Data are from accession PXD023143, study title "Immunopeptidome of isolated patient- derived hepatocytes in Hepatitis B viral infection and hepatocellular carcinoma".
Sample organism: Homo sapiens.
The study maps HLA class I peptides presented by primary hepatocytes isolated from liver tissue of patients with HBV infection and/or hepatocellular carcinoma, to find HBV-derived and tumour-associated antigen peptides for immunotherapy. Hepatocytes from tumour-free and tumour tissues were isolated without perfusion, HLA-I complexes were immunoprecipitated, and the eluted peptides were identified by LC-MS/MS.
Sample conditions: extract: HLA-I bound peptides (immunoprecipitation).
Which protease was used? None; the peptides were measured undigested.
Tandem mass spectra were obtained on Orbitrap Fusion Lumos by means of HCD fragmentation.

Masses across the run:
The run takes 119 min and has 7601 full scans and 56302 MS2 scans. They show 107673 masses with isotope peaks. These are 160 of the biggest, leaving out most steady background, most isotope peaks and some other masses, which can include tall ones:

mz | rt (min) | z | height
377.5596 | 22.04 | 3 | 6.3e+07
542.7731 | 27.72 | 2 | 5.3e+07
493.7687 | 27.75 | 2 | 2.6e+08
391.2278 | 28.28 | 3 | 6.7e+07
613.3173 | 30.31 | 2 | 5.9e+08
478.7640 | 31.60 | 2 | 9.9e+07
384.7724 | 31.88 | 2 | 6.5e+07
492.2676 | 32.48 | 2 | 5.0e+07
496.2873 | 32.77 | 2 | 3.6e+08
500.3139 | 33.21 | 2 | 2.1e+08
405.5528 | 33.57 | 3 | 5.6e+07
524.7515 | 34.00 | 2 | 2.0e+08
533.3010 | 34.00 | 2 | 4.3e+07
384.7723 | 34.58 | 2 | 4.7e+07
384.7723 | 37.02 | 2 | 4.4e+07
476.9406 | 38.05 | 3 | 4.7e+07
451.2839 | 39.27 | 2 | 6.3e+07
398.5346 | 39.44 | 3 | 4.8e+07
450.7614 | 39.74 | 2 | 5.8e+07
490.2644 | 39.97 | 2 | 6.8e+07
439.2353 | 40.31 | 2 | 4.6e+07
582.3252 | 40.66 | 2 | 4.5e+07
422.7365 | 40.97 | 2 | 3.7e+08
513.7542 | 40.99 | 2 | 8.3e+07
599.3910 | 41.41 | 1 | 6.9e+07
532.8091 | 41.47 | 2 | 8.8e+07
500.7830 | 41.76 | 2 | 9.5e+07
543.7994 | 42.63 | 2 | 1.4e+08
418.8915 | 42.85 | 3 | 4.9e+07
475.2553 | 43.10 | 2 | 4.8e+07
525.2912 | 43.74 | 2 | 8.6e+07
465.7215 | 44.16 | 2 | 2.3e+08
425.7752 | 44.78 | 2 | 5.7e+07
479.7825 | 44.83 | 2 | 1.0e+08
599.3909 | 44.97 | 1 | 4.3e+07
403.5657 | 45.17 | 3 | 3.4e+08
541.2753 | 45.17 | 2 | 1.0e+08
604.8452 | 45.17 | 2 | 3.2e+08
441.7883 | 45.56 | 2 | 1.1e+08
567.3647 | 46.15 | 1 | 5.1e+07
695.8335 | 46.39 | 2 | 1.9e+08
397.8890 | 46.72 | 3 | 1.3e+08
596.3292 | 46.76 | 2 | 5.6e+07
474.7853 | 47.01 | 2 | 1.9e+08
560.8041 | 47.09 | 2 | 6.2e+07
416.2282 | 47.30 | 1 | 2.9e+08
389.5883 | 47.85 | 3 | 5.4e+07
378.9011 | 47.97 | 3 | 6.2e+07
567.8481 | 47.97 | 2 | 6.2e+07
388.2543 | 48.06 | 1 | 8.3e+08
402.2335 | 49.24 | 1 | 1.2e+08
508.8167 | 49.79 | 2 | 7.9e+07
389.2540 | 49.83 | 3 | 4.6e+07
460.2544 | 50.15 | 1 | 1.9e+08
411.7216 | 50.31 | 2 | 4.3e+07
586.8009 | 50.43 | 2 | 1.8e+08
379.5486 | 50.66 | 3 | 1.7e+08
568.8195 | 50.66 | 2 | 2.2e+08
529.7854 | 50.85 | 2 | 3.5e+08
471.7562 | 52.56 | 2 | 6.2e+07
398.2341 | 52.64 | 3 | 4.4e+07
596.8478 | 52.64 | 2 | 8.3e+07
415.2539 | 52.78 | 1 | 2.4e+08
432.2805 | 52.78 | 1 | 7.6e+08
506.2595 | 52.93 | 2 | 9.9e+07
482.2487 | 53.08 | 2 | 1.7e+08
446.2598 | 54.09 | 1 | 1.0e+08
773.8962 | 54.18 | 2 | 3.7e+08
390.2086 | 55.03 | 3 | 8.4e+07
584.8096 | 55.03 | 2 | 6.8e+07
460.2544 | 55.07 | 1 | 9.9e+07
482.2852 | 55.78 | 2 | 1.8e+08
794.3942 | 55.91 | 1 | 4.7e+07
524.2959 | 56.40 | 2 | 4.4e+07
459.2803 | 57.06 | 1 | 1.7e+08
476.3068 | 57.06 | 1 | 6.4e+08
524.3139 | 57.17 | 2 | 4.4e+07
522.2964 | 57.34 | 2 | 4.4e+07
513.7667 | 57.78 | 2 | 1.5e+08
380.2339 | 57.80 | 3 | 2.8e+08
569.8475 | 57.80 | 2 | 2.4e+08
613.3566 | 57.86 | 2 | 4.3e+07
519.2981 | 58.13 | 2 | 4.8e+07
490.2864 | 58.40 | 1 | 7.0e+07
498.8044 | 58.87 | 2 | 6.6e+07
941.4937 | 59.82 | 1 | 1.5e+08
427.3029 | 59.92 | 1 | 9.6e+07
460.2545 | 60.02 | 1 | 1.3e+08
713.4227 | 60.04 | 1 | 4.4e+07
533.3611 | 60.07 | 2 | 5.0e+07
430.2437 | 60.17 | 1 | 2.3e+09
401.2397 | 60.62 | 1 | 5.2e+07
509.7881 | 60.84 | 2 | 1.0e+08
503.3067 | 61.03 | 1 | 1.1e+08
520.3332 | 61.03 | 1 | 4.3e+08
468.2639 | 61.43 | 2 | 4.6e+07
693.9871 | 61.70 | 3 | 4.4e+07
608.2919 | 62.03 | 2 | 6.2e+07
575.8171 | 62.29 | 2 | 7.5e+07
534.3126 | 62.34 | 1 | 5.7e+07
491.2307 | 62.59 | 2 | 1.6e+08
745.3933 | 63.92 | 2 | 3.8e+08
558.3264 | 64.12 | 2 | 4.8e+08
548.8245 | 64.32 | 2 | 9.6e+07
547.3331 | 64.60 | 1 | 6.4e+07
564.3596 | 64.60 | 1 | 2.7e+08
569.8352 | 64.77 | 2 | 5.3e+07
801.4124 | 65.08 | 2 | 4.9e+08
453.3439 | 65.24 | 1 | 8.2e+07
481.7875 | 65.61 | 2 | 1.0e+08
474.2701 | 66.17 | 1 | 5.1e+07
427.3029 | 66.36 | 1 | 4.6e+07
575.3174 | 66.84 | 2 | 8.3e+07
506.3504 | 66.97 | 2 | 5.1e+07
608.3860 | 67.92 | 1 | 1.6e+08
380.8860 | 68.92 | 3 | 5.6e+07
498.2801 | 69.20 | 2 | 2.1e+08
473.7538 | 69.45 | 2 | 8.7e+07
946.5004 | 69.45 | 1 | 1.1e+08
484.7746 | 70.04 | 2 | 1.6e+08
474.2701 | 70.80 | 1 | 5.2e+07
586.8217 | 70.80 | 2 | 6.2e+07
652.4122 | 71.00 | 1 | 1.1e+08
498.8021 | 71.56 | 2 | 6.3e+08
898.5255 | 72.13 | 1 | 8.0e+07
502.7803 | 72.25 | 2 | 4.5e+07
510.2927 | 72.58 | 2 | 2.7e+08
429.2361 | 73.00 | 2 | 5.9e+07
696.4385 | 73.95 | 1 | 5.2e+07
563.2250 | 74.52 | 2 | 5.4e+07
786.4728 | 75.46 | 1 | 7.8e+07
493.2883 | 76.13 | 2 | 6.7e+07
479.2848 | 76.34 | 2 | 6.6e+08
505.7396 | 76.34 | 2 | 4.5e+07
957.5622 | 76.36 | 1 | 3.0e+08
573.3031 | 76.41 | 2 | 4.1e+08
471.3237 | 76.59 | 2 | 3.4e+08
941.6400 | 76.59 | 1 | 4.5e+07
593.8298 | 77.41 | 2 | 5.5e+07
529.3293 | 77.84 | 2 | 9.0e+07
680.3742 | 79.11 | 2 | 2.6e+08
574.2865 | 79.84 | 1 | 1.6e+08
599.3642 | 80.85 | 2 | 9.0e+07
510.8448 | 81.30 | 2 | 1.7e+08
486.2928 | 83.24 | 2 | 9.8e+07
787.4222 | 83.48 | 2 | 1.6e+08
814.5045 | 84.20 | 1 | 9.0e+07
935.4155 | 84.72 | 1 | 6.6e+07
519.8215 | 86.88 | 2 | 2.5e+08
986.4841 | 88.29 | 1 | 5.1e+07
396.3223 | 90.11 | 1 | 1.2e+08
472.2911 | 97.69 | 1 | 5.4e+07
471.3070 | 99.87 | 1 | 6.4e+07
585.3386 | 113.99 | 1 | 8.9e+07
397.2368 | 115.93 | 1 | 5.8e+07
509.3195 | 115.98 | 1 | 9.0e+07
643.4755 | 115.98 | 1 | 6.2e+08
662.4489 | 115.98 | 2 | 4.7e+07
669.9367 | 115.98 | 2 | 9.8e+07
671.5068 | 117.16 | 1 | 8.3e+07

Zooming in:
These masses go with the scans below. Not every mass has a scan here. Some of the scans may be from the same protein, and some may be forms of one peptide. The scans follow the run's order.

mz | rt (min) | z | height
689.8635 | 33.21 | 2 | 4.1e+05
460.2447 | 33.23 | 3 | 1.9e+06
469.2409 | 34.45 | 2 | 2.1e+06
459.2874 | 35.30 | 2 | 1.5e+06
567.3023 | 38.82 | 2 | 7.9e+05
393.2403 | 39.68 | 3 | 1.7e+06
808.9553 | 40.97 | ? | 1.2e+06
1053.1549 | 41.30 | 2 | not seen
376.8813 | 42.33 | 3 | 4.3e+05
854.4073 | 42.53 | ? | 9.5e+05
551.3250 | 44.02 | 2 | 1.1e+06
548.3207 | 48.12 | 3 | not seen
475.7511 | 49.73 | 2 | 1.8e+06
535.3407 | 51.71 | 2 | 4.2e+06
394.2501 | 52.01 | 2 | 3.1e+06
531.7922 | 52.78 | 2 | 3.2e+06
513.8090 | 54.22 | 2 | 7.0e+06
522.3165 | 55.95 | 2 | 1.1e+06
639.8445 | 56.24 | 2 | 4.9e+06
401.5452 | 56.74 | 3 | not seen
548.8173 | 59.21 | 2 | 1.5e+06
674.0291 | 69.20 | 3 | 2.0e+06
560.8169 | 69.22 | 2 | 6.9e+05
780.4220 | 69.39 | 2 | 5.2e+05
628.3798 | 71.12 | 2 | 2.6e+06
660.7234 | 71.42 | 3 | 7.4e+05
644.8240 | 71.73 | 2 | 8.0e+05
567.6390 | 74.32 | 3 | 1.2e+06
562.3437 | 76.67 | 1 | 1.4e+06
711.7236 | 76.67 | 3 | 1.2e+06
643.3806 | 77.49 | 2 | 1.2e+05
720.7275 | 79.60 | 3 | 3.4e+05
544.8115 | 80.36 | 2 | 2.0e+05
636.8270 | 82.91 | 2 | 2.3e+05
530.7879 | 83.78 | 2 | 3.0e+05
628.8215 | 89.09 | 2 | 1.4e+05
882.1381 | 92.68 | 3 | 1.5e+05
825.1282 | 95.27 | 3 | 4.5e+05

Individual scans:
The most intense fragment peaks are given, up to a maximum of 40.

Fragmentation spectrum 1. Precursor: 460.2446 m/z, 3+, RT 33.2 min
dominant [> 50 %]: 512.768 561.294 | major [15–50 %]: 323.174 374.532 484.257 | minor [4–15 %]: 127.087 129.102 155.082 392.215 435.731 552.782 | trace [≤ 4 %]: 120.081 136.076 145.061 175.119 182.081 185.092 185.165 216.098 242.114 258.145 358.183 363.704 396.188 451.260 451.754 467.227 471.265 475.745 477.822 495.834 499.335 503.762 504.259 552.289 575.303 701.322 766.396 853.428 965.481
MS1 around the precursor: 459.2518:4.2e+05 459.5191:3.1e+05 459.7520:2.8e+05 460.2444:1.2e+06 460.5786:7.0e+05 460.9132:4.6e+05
Possible peptides: {"LGSPGPGSRRGGSPP": "good, 90%"}
Source protein: Homeobox protein DBX1 (DBX1, A6NMT0)
Explained peaks: 561.294 [y12++], 512.768 [y11++], 484.257 [y10++], 374.532 [y12+++], 435.731 [y9++], 552.782 [y12-NH3++], 155.082 [int. PG], 127.087 [int. PG-CO], 258.145 [b3+], 475.745 [y10-NH3++], 504.259 [y11-NH3++], 552.289 [y6-H2O+], 145.061 [int. GS], 503.762 [y11-H2O++], 363.704 [y7++], 358.183 [int. RGGS], 853.428 [y9-NH3+], 242.114 [int. GSP], 396.188 [y5-H2O+], 185.092 [int. SP]

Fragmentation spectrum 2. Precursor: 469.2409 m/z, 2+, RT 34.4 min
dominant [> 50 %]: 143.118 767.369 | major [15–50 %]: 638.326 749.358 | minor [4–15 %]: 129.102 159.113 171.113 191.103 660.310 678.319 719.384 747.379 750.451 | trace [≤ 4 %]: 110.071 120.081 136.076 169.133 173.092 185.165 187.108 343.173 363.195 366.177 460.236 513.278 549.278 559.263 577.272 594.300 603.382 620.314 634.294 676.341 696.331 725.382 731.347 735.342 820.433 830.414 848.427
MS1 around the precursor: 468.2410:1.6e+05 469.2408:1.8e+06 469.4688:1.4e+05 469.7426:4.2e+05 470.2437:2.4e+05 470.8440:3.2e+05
Possible peptides: {"GIEGRYATA": "firm, 99%"}
Source protein: ATP synthase peripheral stalk subunit OSCP, mitochondrial (ATP5PO, P48047)
Explained peaks: 767.369 [y7+], 143.118 [a2+], 638.326 [y6+], 749.358 [y7-H2O+], 747.379 [b7+], 171.113 [b2+], 191.103 [y2+], 719.384 [a7+], 848.427 [b8+], 513.278 [b5+], 173.092 [y2-H2O+], 620.314 [y6-H2O+], 676.341 [b6+], 136.076 [imm. Y], 343.173 [int. EGR], 460.236 [precursor-H2O++], 820.433 [a8+], 830.414 [b8-H2O+]

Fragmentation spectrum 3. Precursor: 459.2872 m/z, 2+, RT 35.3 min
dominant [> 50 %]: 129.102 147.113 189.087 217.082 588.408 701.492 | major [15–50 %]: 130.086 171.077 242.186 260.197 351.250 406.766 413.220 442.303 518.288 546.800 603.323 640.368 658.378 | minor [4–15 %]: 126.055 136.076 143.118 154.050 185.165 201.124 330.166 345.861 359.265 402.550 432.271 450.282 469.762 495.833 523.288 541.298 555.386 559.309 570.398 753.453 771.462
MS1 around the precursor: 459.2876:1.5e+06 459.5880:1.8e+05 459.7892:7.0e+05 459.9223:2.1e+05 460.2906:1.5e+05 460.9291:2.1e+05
Possible peptides: {"SELKTVLK": "firm, 98%"}
Source protein: ATP synthase peripheral stalk subunit OSCP, mitochondrial (ATP5PO, P48047)
Explained peaks: 701.492 [y6+], 217.082 [b2+], 189.087 [a2+], 129.102 [y1-H2O+], 147.113 [y1+], 588.408 [y5+], 130.086 [y1-NH3+], 351.250 [y6++], 260.197 [y2+], 640.368 [b6-H2O+], 658.378 [b6+], 406.766 [y7-H2O++], 442.303 [y4-H2O+], 242.186 [y2-H2O+], 771.462 [b7+], 559.309 [b5+], 330.166 [b3+], 541.298 [b5-H2O+], 201.124 [int. TV], 450.282 [precursor-H2O++], 359.265 [y3+], 753.453 [b7-H2O+], 570.398 [y5-H2O+]

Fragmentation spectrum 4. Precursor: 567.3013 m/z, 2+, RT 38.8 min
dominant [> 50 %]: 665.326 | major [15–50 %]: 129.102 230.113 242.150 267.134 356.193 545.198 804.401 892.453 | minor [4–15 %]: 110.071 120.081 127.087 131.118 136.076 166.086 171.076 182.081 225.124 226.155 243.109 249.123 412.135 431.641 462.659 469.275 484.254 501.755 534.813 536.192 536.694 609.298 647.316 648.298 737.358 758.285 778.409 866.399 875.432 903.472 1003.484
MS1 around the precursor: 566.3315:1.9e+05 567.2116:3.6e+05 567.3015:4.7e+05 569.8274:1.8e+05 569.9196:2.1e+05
Possible peptides: {"IQNLPKNGSY": "good, 90%"}
Source protein: Acyl-CoA-binding domain-containing protein 4 (ACBD4, Q8NC06)
Explained peaks: 665.326 [y6+], 242.150 [b2+], 892.453 [y8+], 356.193 [b3+], 778.409 [y7+], 226.155 [int. PK], 182.081 [y1+], 136.076 [imm. Y], 225.124 [b2-NH3+], 484.254 [int. PKNGS], 1003.484 [y9-NH3+], 647.316 [y6-H2O+], 875.432 [y8-NH3+], 501.755 [y9-H2O++], 648.298 [y6-NH3+], 469.275 [b4+], 243.109 [int. QN]

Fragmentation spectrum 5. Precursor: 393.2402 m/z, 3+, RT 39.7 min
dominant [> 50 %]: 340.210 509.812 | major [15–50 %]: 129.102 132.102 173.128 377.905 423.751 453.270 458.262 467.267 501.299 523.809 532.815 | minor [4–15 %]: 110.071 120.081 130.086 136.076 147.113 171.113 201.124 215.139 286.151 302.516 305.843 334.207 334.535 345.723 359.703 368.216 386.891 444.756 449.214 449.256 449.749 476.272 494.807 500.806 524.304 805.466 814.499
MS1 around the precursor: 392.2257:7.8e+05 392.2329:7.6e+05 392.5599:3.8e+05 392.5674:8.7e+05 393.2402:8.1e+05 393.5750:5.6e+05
Possible peptides: {"REYIRKSLL": "firm, 99%"}
Source protein: Nuclear GTPase SLIP-GC (NUGGC, Q68CJ6)
Explained peaks: 458.262 [b7-H2O++], 132.102 [y1+], 467.267 [b7++], 523.809 [b8++], 423.751 [b6++], 136.076 [imm. Y], 449.214 [b3+], 286.151 [b2+], 359.703 [b5++]

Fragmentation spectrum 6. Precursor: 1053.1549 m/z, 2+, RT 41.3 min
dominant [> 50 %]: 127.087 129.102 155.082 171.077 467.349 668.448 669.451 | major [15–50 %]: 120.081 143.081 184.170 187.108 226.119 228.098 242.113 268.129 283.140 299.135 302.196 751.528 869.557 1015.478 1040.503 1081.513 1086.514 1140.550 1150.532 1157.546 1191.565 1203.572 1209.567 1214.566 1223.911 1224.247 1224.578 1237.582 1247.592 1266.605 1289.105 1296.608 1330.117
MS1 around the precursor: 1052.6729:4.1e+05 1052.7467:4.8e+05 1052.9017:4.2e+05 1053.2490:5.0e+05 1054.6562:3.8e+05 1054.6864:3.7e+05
Possible peptides: unassigned

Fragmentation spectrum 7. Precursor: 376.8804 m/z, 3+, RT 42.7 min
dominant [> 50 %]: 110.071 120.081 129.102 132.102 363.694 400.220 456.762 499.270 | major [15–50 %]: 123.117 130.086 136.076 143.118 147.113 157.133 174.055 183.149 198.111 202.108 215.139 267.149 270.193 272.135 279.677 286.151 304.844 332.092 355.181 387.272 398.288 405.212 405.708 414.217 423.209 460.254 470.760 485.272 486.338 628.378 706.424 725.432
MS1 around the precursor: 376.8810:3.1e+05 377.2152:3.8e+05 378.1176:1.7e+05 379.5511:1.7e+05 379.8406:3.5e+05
Possible peptides: {"REHFRTIGL": "firm, 99%"}
Source protein: Jerky protein homolog (JRK, O75564)
Explained peaks: 120.081 [imm. F], 499.270 [b8++], 110.071 [imm. H], 132.102 [y1+], 363.694 [b5++], 414.217 [b6++], 286.151 [b2+], 423.209 [b3+], 405.708 [b6-NH3++], 355.181 [b5-NH3++], 706.424 [y6+], 470.760 [b7++], 405.212 [b6-H2O++]

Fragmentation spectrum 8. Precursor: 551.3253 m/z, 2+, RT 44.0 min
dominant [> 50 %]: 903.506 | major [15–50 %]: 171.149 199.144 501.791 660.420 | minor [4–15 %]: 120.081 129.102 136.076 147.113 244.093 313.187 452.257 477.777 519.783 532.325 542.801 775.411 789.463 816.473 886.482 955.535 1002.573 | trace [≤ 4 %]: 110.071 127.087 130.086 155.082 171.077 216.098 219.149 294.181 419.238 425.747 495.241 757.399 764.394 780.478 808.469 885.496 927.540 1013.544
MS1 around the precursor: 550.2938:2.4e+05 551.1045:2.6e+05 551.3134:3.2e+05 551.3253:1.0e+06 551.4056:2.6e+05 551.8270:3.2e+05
Possible peptides: {"VVNEPRIFK": "firm, 99%"}
Source protein: Alpha-tocopherol transfer protein-like (TTPAL, Q9BTX7)
Explained peaks: 903.506 [y7+], 171.149 [a2+], 660.420 [y5+], 199.144 [b2+], 501.791 [y8++], 1002.573 [y8+], 452.257 [y7++], 129.102 [y1-H2O+], 789.463 [y6+], 886.482 [y7-NH3+], 313.187 [b3+], 120.081 [imm. F], 147.113 [y1+], 955.535 [b8+], 244.093 [int. NE], 130.086 [y1-NH3+], 885.496 [y7-H2O+], 216.098 [int. NE-CO], 927.540 [a8+], 294.181 [y2+], 808.469 [b7+], 780.478 [a7+]

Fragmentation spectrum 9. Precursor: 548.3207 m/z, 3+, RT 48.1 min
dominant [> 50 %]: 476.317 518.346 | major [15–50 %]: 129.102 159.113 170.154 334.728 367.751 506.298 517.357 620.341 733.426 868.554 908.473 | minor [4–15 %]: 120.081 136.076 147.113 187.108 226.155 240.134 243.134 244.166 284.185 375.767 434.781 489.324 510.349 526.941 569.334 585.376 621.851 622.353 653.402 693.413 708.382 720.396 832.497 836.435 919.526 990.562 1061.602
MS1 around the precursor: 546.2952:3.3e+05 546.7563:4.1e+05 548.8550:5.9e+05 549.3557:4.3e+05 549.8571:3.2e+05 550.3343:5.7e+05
Possible peptides: {"KEPKVAASVLNPYVK": "firm, 99%"}
Source protein: ATP synthase peripheral stalk subunit OSCP, mitochondrial (ATP5PO, P48047)
Explained peaks: 129.102 [y1-H2O+], 733.426 [y6+], 506.298 [y4+], 620.341 [y5+], 240.134 [b2-H2O+], 919.526 [y8+], 136.076 [imm. Y], 990.562 [y9+], 693.413 [y13++], 1061.602 [y10+], 832.497 [y7+], 653.402 [b6+], 569.334 [b11++], 147.113 [y1+]

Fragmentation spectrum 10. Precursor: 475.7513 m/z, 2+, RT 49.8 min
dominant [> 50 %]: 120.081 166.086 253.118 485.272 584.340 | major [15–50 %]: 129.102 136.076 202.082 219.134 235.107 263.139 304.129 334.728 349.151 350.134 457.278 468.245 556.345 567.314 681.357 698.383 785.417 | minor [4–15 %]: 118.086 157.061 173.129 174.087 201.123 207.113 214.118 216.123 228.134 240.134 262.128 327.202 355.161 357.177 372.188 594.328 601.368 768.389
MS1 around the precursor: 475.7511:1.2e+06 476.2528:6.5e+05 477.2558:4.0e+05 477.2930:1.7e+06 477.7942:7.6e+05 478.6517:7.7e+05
Possible peptides: {"KENIVNSF": "firm, 99%"}
Source protein: Serine/threonine-protein kinase greatwall (MASTL, Q96GX5)
Explained peaks: 166.086 [y1+], 120.081 [imm. F], 485.272 [b4+], 253.118 [y2+], 584.340 [b5+], 698.383 [b6+], 556.345 [a5+], 681.357 [b6-NH3+], 349.151 [y3-H2O+], 457.278 [a4+], 202.082 [int. NS], 350.134 [y3-NH3+], 468.245 [b4-NH3+], 235.107 [y2-H2O+], 785.417 [b7+], 567.314 [b5-NH3+], 768.389 [b7-NH3+], 372.188 [b3+], 357.177 [int. ENI], 214.118 [int. VN], 174.087 [int. NS-CO], 355.161 [b3-NH3+], 228.134 [int. NI], 327.202 [int. NIV], 240.134 [b2-H2O+]

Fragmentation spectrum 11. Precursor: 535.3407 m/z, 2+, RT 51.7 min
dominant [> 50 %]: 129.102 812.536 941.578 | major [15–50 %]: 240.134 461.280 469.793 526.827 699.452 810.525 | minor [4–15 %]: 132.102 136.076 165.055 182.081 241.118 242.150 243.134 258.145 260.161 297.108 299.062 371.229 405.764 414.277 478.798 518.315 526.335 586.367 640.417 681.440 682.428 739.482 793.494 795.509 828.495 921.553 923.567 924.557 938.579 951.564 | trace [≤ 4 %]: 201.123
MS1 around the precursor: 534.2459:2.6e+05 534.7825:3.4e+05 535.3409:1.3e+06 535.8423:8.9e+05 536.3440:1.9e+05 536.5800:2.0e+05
Possible peptides: {"KELLRVAQI": "firm, 99%"}
Source protein: ATP synthase peripheral stalk subunit OSCP, mitochondrial (ATP5PO, P48047)
Explained peaks: 941.578 [y8+], 812.536 [y7+], 526.827 [precursor-NH3++], 699.452 [y6+], 469.793 [b8++], 461.280 [b8-NH3++], 240.134 [b2-H2O+], 810.525 [b7+], 586.367 [y5+], 938.579 [b8+], 243.134 [y2-NH3+], 242.150 [y2-H2O+], 924.557 [y8-NH3+], 241.118 [b2-NH3+], 132.102 [y1+], 258.145 [b2+], 923.567 [y8-H2O+], 795.509 [y7-NH3+], 793.494 [b7-NH3+], 405.764 [b7++], 739.482 [b6+], 682.428 [y6-NH3+], 640.417 [b5+], 526.335 [precursor-H2O++], 371.229 [b3+], 921.553 [b8-NH3+], 260.161 [y2+]

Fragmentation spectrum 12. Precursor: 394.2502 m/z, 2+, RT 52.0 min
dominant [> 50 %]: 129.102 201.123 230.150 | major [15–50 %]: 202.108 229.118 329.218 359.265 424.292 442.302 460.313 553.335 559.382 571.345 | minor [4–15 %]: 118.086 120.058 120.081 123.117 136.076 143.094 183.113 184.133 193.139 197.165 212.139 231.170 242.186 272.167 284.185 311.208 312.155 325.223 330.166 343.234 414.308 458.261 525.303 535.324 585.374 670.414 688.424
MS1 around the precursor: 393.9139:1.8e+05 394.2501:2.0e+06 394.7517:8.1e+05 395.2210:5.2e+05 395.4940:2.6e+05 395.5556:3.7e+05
Possible peptides: {"VEVTKLV": "good, 90%"}
Explained peaks: 201.123 [a2+], 230.150 [int. TK], 229.118 [b2+], 442.302 [y4-H2O+], 359.265 [y3+], 460.313 [y4+], 559.382 [y5+], 329.218 [int. VTK], 688.424 [y6+], 343.234 [int. TKL], 670.414 [b6+], 212.139 [int. TK-H2O], 325.223 [int. TKL-H2O], 458.261 [int. EVTK], 118.086 [y1+], 231.170 [y2+], 242.186 [int. KL], 330.166 [int. EVT], 312.155 [int. EVT-H2O], 311.208 [int. VTK-H2O]

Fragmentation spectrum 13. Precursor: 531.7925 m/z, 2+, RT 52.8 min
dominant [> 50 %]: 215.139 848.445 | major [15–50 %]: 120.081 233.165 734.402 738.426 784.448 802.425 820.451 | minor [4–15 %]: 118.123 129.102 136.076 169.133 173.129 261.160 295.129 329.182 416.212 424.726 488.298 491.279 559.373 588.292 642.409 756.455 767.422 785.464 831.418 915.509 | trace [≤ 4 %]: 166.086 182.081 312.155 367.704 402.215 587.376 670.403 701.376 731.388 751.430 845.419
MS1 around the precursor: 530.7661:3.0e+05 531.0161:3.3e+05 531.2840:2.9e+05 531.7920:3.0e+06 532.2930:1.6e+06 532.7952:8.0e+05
Possible peptides: {"FLARVM[Oxidation]NPV": "firm, 99%"}
Source protein: Corticosteroid-binding globulin (SERPINA6, P08185)
Explained peaks: 848.445 [b7+], 215.139 [y2+], 802.425 [y7+], 233.165 [a2+], 120.081 [imm. F], 784.448 [b7-CH4SO+], 734.402 [b6+], 820.451 [a7+], 738.426 [y7-CH4SO+], 831.418 [b7-NH3+], 261.160 [b2+], 424.726 [b7++], 488.298 [b4+], 915.509 [y8+], 329.182 [y3+], 416.212 [b7-NH3++], 670.403 [b6-CH4SO+], 367.704 [b6++], 731.388 [y6+], 312.155 [y3-NH3+]

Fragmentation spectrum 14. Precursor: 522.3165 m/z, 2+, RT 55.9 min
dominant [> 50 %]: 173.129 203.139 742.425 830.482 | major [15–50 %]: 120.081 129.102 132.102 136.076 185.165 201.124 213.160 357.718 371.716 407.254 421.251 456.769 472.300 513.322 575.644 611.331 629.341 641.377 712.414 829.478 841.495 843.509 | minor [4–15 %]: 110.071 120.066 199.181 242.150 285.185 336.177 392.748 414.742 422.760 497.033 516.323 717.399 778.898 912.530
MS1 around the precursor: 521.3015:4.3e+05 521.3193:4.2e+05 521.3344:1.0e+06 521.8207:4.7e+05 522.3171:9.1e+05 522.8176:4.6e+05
Possible peptides: {"SLYKHLVAL": "firm, 99%"}
Source protein: Corticosteroid-binding globulin (SERPINA6, P08185)
Explained peaks: 173.129 [a2+], 742.425 [b6+], 203.139 [y2+], 841.495 [b7+], 611.331 [b5-H2O+], 185.165 [int. LV-CO], 201.124 [b2+], 629.341 [b5+], 843.509 [y7+], 132.102 [y1+], 213.160 [int. LV], 371.716 [b6++], 136.076 [imm. Y], 421.251 [b7++], 456.769 [b8++], 912.530 [b8+], 110.071 [imm. H]

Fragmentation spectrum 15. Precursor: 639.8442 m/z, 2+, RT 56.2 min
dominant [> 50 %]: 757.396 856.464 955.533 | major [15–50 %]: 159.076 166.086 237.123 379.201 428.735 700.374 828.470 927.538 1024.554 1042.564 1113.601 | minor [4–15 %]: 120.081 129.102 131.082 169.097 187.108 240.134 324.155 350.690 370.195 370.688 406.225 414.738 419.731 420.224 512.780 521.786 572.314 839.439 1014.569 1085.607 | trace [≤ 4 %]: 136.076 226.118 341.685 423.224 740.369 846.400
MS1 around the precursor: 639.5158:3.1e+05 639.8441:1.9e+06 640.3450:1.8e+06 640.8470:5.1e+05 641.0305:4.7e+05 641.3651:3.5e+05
Possible peptides: {"RLSNTQGVVSAF": "firm, 99%"}
Source protein: ATP synthase peripheral stalk subunit OSCP, mitochondrial (ATP5PO, P48047)
Explained peaks: 856.464 [b8+], 757.396 [b7+], 955.533 [b9+], 166.086 [y1+], 927.538 [a9+], 379.201 [b7++], 1042.564 [b10+], 828.470 [a8+], 700.374 [b6+], 237.123 [y2+], 1024.554 [b10-H2O+], 428.735 [b8++], 159.076 [int. SA], 1113.601 [b11+], 120.081 [imm. F], 131.082 [int. SA-CO], 1085.607 [a11+], 169.097 [int. VS-H2O], 324.155 [y3+], 1014.569 [a10+], 187.108 [int. VS], 521.786 [b10++], 572.314 [b5+], 420.224 [b8-NH3++], 512.780 [b10-H2O++], 839.439 [b8-NH3+], 370.688 [b7-NH3++], 419.731 [b8-H2O++], 350.690 [b6++], 370.195 [b7-H2O++], 341.685 [b6-H2O++], 423.224 [y4+], 740.369 [b7-NH3+]

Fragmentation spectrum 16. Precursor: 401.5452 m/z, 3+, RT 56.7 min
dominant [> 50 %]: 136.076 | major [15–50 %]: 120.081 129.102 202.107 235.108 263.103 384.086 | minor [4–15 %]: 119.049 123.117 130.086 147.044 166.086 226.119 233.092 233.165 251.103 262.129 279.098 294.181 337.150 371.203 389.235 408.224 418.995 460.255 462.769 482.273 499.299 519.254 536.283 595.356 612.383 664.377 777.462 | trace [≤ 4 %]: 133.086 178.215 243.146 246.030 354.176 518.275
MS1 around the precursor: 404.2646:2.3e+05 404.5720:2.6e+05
Possible peptides: {"YDFLKQNKF": "firm, 99%"}
Source protein: Homeodomain-interacting protein kinase 1 (HIPK1, Q86Z02) (or a close relative)
Explained peaks: 136.076 [imm. Y], 120.081 [imm. F], 235.108 [int. DF-CO], 263.103 [int. DF], 664.377 [y5+], 499.299 [int. KQNK], 519.254 [y4-NH3+], 389.235 [y6++], 166.086 [y1+], 251.103 [a2+], 777.462 [y6+], 279.098 [b2+], 371.203 [int. KQN], 294.181 [y2+], 462.769 [y7++], 408.224 [y3+], 536.283 [y4+], 518.275 [y4-H2O+], 243.146 [int. NK]

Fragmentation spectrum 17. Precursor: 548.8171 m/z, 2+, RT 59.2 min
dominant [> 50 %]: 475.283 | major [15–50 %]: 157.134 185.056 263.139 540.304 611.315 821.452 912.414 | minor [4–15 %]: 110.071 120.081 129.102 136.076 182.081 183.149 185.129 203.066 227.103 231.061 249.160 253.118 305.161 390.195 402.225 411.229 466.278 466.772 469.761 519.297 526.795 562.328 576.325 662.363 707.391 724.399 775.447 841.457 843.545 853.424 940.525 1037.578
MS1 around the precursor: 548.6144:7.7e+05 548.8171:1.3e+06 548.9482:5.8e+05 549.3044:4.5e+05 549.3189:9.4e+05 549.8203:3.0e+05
Possible peptides: {"RVASTFIRF": "firm, 99%"}
Source protein: Protein adenylyltransferase SelO, mitochondrial (SELENOO, Q9BVL4)
Explained peaks: 540.304 [precursor-NH3++], 466.278 [b8++], 120.081 [imm. F], 662.363 [b6+], 775.447 [b7+], 940.525 [y8+], 841.457 [y7+], 305.161 [y2-NH3+]

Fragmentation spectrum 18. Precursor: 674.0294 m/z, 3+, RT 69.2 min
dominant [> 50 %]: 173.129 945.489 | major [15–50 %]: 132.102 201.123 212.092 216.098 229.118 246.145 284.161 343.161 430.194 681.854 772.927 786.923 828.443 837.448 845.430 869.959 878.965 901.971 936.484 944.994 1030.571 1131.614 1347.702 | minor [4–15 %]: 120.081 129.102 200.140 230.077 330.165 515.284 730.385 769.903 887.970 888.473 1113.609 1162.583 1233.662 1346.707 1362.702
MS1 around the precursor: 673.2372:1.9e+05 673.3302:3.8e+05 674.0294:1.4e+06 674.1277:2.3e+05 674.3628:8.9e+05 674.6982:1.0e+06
Possible peptides: {"SLNDITAKERFSPLTTNL": "good, 90%"}
Source protein: ATP synthase peripheral stalk subunit OSCP, mitochondrial (ATP5PO, P48047)
Explained peaks: 173.129 [a2+], 430.194 [b4+], 201.123 [b2+], 828.443 [b15-H2O++], 786.923 [b14++], 944.994 [b17++], 246.145 [y2+], 681.854 [b12++], 878.965 [b16-H2O++], 1030.571 [y9-H2O+], 837.448 [b15++], 132.102 [y1+], 229.118 [y2-NH3+], 936.484 [b17-NH3++], 216.098 [int. TN], 901.971 [y16-NH3++], 343.161 [int. LND], 888.473 [b16++ isotope], 730.385 [b13++], 330.165 [y3-NH3+], 120.081 [imm. F], 230.077 [int. ND], 1362.702 [b12+], 887.970 [b16++], 200.140 [int. AK]

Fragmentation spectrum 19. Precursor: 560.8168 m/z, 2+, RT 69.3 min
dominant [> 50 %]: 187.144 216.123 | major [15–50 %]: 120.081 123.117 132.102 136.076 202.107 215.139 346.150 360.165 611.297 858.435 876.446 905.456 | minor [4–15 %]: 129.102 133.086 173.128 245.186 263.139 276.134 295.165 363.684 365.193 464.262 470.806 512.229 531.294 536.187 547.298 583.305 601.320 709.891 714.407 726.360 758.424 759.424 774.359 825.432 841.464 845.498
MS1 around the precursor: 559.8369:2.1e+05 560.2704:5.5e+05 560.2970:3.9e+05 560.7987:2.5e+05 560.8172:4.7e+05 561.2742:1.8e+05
Possible peptides: {"FQKELETLL": "good, 90%"}
Source protein: Guanylate-binding protein 5 (GBP5, Q96PP8)
Explained peaks: 120.081 [imm. F], 876.446 [b7+], 132.102 [y1+], 858.435 [b7-H2O+], 245.186 [y2+], 276.134 [b2+], 845.498 [y7+]
Likely interfering peptide: TLM[Oxidation]NLHVYI (2+, m/z 560.30): 215.139 [b2+], 295.165 [y2+], 531.294 [y4+], 726.360 [b6+], 758.424 [y6+], 825.432 [b7+], 905.456 [y7+]

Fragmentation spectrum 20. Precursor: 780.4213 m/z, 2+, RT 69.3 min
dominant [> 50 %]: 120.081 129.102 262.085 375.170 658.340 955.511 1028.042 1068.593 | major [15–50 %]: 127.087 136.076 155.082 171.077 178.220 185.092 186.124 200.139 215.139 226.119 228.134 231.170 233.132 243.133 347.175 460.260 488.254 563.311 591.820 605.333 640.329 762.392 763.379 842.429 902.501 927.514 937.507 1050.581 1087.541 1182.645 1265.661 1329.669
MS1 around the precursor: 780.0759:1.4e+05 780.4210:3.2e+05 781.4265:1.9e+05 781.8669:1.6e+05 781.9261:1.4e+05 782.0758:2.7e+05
Possible peptides: {"LEAKTDPSILGGM[Oxidation]IV": "firm, 99%"}
Source protein: ATP synthase peripheral stalk subunit OSCP, mitochondrial (ATP5PO, P48047)
Explained peaks: 955.511 [b9+], 658.340 [b6+], 262.085 [int. GGM[Oxidation]], 1068.593 [b10+], 375.170 [int. LGGM[Oxidation]], 1182.645 [b12+], 1329.669 [b13+], 231.170 [y2+], 200.139 [int. AK], 591.820 [b12++], 842.429 [b8+], 228.134 [int. LGG], 937.507 [b9-H2O+], 243.133 [b2+], 1050.581 [b10-H2O+], 215.139 [a2+], 185.092 [int. PS], 902.501 [y9+], 563.311 [b11++], 605.333 [y6+], 927.514 [a9+], 640.329 [b6-H2O+]

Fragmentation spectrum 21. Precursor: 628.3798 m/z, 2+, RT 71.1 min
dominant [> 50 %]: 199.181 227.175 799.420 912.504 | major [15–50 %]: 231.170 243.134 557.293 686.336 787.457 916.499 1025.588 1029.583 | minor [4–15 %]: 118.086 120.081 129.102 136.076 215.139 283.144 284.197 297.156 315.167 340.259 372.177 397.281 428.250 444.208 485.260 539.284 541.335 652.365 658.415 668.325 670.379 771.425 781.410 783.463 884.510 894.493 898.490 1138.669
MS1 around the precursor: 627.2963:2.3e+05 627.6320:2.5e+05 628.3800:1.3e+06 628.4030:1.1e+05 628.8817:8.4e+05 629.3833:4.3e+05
Possible peptides: {"IILEEGKEILV": "firm, 99%"}
Source protein: Cofilin-1 (CFL1, P23528)
Explained peaks: 199.181 [a2+], 912.504 [b8+], 227.175 [b2+], 1025.588 [b9+], 1029.583 [y9+], 916.499 [y8+], 231.170 [y2+], 243.134 [int. LE], 787.457 [y7+], 894.493 [b8-H2O+], 118.086 [y1+], 658.415 [y6+], 297.156 [int. EGK-H2O], 884.510 [a8+], 215.139 [int. LE-CO], 340.259 [b3+], 783.463 [b7+], 1138.669 [b10+], 372.177 [int. LEE], 444.208 [int. EEGK], 315.167 [int. EGK], 428.250 [int. GKEI], 898.490 [y8-H2O+], 485.260 [int. ILEE]

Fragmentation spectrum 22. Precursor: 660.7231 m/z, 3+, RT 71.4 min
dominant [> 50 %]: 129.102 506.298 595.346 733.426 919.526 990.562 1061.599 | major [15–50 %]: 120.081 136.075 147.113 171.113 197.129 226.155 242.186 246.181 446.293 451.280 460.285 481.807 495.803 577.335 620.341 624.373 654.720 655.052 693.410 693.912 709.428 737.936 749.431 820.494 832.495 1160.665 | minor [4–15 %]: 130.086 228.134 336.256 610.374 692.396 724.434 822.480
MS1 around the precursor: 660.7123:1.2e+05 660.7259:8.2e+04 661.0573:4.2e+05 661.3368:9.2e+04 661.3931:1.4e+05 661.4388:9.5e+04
Compared with scan 9, this peptide measures about 337.21 Da heavier. Recurring here: scan 9's y4+, y5+, y6+, y7+, y8+, y9+, y10+ and y13++. Shifted by that mass, divided by the ion's charge: that scan's b11++ to 737.936 (b14++ here).
Possible peptides: {"[Gln->pyro-Glu]-QILKEPKVAASVLNPYVK": "firm, 99%"}
Source protein: ATP synthase peripheral stalk subunit OSCP, mitochondrial (ATP5PO, P48047)
Explained peaks: 733.426 [y6+], 129.102 [y1-H2O+], 919.526 [y8+], 1061.599 [y10+], 990.562 [y9+], 506.298 [y4+], 595.346 [b5+], 620.341 [y5+], 737.936 [b14++], 451.280 [b8-H2O++], 832.495 [y7+], 693.912 [y13++ isotope], 246.181 [y2+], 460.285 [b8++], 693.410 [y13++], 655.052 [precursor-NH3+++], 820.494 [b7+], 495.803 [b9++], 147.113 [y1+], 577.335 [b5-H2O+], 136.075 [imm. Y], 197.129 [a2+], 1160.665 [y11+], 226.155 [int. PK], 242.186 [int. LK], 654.720 [precursor-H2O+++], 624.373 [b12++], 171.113 [int. VA], 228.134 [int. LN], 692.396 [b6+], 130.086 [y1-NH3+]

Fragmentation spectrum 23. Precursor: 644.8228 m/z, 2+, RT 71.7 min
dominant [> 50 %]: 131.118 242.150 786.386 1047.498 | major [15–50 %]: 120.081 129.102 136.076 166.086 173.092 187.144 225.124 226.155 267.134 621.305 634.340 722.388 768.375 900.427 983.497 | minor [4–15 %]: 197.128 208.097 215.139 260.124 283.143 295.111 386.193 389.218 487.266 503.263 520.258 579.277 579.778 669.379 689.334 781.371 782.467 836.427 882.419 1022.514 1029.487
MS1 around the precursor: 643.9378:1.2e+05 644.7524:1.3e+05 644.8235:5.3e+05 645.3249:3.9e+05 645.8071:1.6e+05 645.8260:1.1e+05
Possible peptides: {"LQFNPKFM[Oxidation]TF": "firm, 99%"}
Source protein: WD repeat-containing protein 82 (WDR82, Q6UXN9)
Explained peaks: 242.150 [b2+], 786.386 [y6+], 1047.498 [y8+], 226.155 [int. PK], 120.081 [imm. F], 225.124 [b2-NH3+], 722.388 [y6-CH4SO+], 267.134 [y2+], 166.086 [y1+], 900.427 [y7+], 768.375 [y6-H2O+], 983.497 [y8-CH4SO+], 621.305 [int. PKFM[Oxidation]T], 882.419 [y7-H2O+], 520.258 [int. PKFM[Oxidation]], 389.218 [b3+], 689.334 [y5+], 1022.514 [b8+], 295.111 [int. FM[Oxidation]], 1029.487 [y8-H2O+], 487.266 [int. FNPK], 579.778 [y9-H2O++ isotope], 579.277 [y9-H2O++], 503.263 [b4+], 836.427 [y7-CH4SO+]

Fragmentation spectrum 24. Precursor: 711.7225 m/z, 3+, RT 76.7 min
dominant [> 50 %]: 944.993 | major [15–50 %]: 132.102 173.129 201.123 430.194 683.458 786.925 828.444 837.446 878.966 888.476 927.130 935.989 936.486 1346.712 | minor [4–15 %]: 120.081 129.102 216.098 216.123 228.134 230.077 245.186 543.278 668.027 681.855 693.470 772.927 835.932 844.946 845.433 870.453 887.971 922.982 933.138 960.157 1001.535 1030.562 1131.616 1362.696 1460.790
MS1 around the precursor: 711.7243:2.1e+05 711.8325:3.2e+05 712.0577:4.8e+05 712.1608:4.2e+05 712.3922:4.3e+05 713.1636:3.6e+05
Compared with scan 18, the neutral mass is about 113.08 Da heavier. The peaks in common include scan 18's b4+, b12+, b12++, b14++, b15++, b16++, b17++ and y1+.
Possible peptides: {"SLNDITAKERFSPLTTNLI": "firm, 99%"}
Source protein: ATP synthase peripheral stalk subunit OSCP, mitochondrial (ATP5PO, P48047)
Explained peaks: 944.993 [b17++], 173.129 [a2+], 430.194 [b4+], 786.925 [b14++], 878.966 [b16-H2O++], 936.486 [b17-NH3++], 837.446 [b15++], 935.989 [b17-H2O++], 828.444 [b15-H2O++], 201.123 [b2+], 888.476 [b16++ isotope], 132.102 [y1+], 245.186 [y2+], 681.855 [b12++], 887.971 [b16++], 216.098 [int. TN], 228.134 [int. LN], 1001.535 [b18++], 120.081 [imm. F], 543.278 [b5+], 1362.696 [b12+], 230.077 [int. ND]

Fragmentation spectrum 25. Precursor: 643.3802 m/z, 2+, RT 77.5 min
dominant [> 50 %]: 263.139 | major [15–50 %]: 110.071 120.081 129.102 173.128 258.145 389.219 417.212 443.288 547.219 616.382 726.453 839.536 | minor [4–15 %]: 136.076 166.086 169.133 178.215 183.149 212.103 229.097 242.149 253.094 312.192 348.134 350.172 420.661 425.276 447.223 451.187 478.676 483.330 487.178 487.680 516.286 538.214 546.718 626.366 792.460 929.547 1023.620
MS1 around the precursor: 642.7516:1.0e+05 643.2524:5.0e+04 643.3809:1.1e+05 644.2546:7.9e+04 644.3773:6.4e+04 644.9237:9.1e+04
Possible peptides: {"SGLVAAKVIPSPF": "firm, 99%"}
Source protein: Serine hydroxymethyltransferase, mitochondrial (SHMT2, P34897)
Explained peaks: 263.139 [y2+], 120.081 [imm. F], 839.536 [b9+], 258.145 [b3+], 726.453 [b8+], 929.547 [y9+], 1023.620 [b11+], 447.223 [y4+], 166.086 [y1+], 350.172 [y3+], 242.149 [int. VAA]

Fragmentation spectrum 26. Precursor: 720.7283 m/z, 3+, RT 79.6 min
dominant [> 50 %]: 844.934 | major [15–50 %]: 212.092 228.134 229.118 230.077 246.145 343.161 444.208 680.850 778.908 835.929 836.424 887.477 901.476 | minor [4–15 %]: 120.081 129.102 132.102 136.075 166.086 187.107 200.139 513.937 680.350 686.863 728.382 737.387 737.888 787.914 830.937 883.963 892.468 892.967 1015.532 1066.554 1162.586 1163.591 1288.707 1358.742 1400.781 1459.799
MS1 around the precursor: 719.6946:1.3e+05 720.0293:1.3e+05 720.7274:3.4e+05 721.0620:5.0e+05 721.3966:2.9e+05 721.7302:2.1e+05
Possible peptides: {"NDITAKERFSPLTTNLINL": "firm, 99%"}
Source protein: ATP synthase peripheral stalk subunit OSCP, mitochondrial (ATP5PO, P48047)
Explained peaks: 844.934 [b15++], 246.145 [y2+], 901.476 [b16++], 229.118 [y2-NH3+], 230.077 [b2+], 343.161 [b3+], 836.424 [b15-NH3++], 835.929 [b15-H2O++], 228.134 [y2-H2O+], 778.908 [b14-H2O++], 444.208 [b4+], 737.888 [b13++ isotope], 892.967 [b16-NH3++], 200.139 [int. AK], 737.387 [b13++], 686.863 [b12++], 1163.591 [b10+ isotope], 787.914 [b14++], 1162.586 [b10+], 892.468 [b16-H2O++], 120.081 [imm. F], 728.382 [b13-H2O++], 132.102 [y1+]

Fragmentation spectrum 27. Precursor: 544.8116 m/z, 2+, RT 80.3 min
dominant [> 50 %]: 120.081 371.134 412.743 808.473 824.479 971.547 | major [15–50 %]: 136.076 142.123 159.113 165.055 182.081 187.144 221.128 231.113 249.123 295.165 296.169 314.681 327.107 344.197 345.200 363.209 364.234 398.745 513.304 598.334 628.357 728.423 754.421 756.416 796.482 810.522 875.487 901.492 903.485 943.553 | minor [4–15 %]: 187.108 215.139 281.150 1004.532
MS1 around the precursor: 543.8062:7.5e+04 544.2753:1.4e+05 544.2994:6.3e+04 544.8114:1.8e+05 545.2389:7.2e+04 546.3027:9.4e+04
Possible peptides: {"LLHFSPLVY": "firm, 98%"}
Source protein: ATP-binding cassette sub-family A member 6 (ABCA6, Q8N139)
Explained peaks: 120.081 [imm. F], 808.473 [b7+], 182.081 [y1+], 136.076 [imm. Y], 598.334 [b5+], 364.234 [b3+], 281.150 [y2+]

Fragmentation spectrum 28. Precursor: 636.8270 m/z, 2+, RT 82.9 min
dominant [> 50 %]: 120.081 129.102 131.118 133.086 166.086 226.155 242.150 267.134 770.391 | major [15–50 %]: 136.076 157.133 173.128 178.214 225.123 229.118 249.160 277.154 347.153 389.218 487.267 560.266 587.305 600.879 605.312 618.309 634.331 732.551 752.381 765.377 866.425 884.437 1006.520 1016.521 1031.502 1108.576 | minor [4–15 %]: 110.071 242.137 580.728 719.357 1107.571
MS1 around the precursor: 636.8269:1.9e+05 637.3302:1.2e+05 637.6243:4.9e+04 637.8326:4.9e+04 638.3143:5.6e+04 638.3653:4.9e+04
Against scan 23, the neutral mass is about 15.99 Da lighter. Shared peaks include that scan's b2+, b3+, y1+ and y2+. Moved by the same mass: that scan's b8+ to 1006.520, y6+ to 770.391, y7+ to 884.437, y8+ to 1031.502.
Possible peptides: {"LQFNPKFMTF": "firm, 99%"}
Source protein: WD repeat-containing protein 82 (WDR82, Q6UXN9)
Explained peaks: 242.150 [b2+], 770.391 [y6+], 120.081 [imm. F], 166.086 [y1+], 267.134 [y2+], 226.155 [int. PK], 605.312 [int. PKFMT], 1031.502 [y8+], 1006.520 [b8+], 225.123 [b2-NH3+], 866.425 [y7-H2O+], 884.437 [y7+], 752.381 [y6-H2O+], 487.267 [int. FNPK], 1108.576 [b9+ isotope], 389.218 [b3+], 1107.571 [b9+]

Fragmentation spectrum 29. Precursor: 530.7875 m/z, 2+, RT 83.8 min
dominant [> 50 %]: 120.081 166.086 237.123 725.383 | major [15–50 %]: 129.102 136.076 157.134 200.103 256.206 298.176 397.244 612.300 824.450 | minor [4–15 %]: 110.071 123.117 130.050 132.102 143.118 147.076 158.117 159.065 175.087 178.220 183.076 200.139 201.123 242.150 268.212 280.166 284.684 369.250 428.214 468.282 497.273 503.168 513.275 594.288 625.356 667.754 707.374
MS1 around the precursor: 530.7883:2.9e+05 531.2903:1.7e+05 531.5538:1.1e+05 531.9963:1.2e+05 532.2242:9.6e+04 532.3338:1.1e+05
Possible peptides: {"AQLDPSLVAF": "firm, 99%"}
Source protein: RNA polymerase II-associated protein 1 (RPAP1, Q9BWH6)
Explained peaks: 166.086 [y1+], 725.383 [b7+], 120.081 [imm. F], 237.123 [y2+], 200.103 [b2+], 824.450 [b8+], 298.176 [int. PSL], 397.244 [int. PSLV], 612.300 [b6+], 428.214 [b4+], 707.374 [b7-H2O+], 594.288 [b6-H2O+], 201.123 [int. SL], 280.166 [int. PSL-H2O], 183.076 [b2-NH3+], 468.282 [int. PSLVA], 242.150 [int. QL]

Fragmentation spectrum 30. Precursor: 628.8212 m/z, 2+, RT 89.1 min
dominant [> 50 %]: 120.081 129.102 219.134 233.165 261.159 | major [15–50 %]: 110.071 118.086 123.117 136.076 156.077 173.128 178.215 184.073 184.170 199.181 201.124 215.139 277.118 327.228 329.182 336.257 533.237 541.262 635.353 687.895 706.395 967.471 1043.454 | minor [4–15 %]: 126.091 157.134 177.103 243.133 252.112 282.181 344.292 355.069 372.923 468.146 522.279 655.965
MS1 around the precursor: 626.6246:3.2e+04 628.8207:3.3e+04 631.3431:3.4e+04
Possible peptides: {"FLFGGLAGM[Oxidation]GATV": "firm, 99%"}
Source protein: Mitochondrial 2-oxoglutarate/malate carrier protein (SLC25A11, Q02978)
Explained peaks: 219.134 [y2+], 120.081 [imm. F], 233.165 [a2+], 261.159 [b2+], 201.124 [y2-H2O+], 967.471 [b10+], 706.395 [b7+], 118.086 [y1+], 329.182 [y4-H2O+], 635.353 [b6+], 533.237 [y6-H2O+], 522.279 [b5+]

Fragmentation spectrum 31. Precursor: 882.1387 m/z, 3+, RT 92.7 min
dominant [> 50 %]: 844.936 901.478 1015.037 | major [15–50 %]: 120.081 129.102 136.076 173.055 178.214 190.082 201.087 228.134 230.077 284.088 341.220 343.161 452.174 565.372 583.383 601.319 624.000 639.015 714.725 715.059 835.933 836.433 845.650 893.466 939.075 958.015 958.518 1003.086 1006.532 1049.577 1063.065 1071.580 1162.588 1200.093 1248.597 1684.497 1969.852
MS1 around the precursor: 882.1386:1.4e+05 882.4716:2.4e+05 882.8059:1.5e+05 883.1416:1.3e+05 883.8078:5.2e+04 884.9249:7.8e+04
Relative to scan 26, the neutral mass is about 484.23 Da heavier. Recurring here: that scan's b2+, b3+, b10+, b15++ and b16++.
Possible peptides: {"NDITAKERFSPLTTNLINLLAENG": "good, 90%"}
Source protein: ATP synthase peripheral stalk subunit OSCP, mitochondrial (ATP5PO, P48047)
Explained peaks: 1015.037 [b18++], 901.478 [b16++], 844.936 [b15++], 190.082 [y2+], 958.518 [b17++ isotope], 1071.580 [b19++], 230.077 [b2+], 343.161 [b3+], 228.134 [int. NL], 173.055 [y2-NH3+], 1006.532 [b18-NH3++], 1162.588 [b10+], 836.433 [b15-H2O++ isotope], 120.081 [imm. F], 341.220 [int. NLI], 1063.065 [b19-NH3++], 958.015 [b17++], 201.087 [int. AE], 835.933 [b15-H2O++]

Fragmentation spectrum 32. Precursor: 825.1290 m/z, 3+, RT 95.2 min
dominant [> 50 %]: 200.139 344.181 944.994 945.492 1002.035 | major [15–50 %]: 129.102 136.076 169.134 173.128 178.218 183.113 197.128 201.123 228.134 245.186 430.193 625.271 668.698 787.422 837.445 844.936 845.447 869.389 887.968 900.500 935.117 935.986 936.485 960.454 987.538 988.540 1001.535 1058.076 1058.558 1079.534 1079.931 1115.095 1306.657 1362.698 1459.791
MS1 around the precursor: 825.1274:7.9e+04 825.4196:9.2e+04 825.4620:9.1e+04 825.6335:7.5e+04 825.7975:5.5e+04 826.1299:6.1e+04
Against scan 24, the neutral mass is about 340.22 Da heavier. Recurring here: that scan's b2+, b4+, b12+, b15++, b16++, b17++, b18++ and y2+.
Possible peptides: {"SLNDITAKERFSPLTTNLINLL": "good, 90%"}
Source protein: ATP synthase peripheral stalk subunit OSCP, mitochondrial (ATP5PO, P48047)
Explained peaks: 945.492 [b17++ isotope], 1002.035 [b18++ isotope], 944.994 [b17++], 1001.535 [b18++], 430.193 [b4+], 1115.095 [b20++], 936.485 [b17-NH3++], 173.128 [a2+], 201.123 [b2+], 245.186 [y2+], 1362.698 [b12+], 1058.076 [b19++], 837.445 [b15++], 183.113 [b2-H2O+], 935.986 [b17-H2O++], 887.968 [b16++]

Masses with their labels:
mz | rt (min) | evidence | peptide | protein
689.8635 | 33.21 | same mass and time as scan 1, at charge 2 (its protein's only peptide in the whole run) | LGSPGPGSRRGGSPP | DBX1 (rests on one peptide)
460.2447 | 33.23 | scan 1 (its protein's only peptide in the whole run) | LGSPGPGSRRGGSPP | DBX1 (rests on one peptide)
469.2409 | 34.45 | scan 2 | GIEGRYATA | ATP5PO
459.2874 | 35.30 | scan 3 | SELKTVLK | ATP5PO
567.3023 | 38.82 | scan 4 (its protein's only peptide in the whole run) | IQNLPKNGSY | ACBD4 (rests on one peptide)
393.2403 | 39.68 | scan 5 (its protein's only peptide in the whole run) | REYIRKSLL | NUGGC (rests on one peptide)
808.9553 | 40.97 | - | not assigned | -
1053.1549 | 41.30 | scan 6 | not assigned | -
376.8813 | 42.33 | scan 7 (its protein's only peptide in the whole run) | REHFRTIGL | JRK (rests on one peptide)
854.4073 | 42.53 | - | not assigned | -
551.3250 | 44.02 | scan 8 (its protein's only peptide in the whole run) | VVNEPRIFK | TTPAL (rests on one peptide)
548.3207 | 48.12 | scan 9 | KEPKVAASVLNPYVK | ATP5PO
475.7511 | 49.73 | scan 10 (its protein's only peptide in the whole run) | KENIVNSF | MASTL (rests on one peptide)
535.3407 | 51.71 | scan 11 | KELLRVAQI | ATP5PO
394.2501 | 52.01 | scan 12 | VEVTKLV | -
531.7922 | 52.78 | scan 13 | FLARVM[Oxidation]NPV | SERPINA6
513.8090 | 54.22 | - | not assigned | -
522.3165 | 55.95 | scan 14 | SLYKHLVAL | SERPINA6
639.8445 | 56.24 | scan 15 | RLSNTQGVVSAF | ATP5PO
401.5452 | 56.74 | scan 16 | YDFLKQNKF | HIPK1 (or a close relative)
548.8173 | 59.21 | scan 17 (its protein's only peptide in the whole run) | RVASTFIRF | SELENOO (rests on one peptide)
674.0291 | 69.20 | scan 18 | SLNDITAKERFSPLTTNL | ATP5PO
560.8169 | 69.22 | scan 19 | FQKELETLL | GBP5
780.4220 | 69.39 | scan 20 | LEAKTDPSILGGM[Oxidation]IV | ATP5PO
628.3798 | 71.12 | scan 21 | IILEEGKEILV | CFL1
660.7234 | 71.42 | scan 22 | [Gln->pyro-Glu]-QILKEPKVAASVLNPYVK | ATP5PO
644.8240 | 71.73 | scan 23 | LQFNPKFM[Oxidation]TF | WDR82
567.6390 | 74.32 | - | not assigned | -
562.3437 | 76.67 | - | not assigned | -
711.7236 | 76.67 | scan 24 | SLNDITAKERFSPLTTNLI | ATP5PO
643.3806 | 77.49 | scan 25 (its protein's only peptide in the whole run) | SGLVAAKVIPSPF | SHMT2 (rests on one peptide)
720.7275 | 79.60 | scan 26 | NDITAKERFSPLTTNLINL | ATP5PO
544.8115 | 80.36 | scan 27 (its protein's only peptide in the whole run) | LLHFSPLVY | ABCA6 (rests on one peptide)
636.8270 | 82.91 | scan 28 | LQFNPKFMTF | WDR82
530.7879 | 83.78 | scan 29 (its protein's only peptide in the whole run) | AQLDPSLVAF | RPAP1 (rests on one peptide)
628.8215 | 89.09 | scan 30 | FLFGGLAGM[Oxidation]GATV | SLC25A11
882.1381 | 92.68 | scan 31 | NDITAKERFSPLTTNLINLLAENG | ATP5PO
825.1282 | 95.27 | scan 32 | SLNDITAKERFSPLTTNLINLL | ATP5PO

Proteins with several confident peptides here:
- Scans 2, 3, 9, 11, 15, 18, 20, 22, 24, 26, 31 and 32: 12 peptides of ATP synthase peripheral stalk subunit OSCP, mitochondrial (ATP5PO, P48047). These scans cover residues 36-44, 60-84, 91-128, 155-162 and 173-187 of its 213 residues.
- Scans 13 and 14: 2 peptides of Corticosteroid-binding globulin (SERPINA6, P08185). These scans cover residues 49-57 and 397-405 of its 405 residues.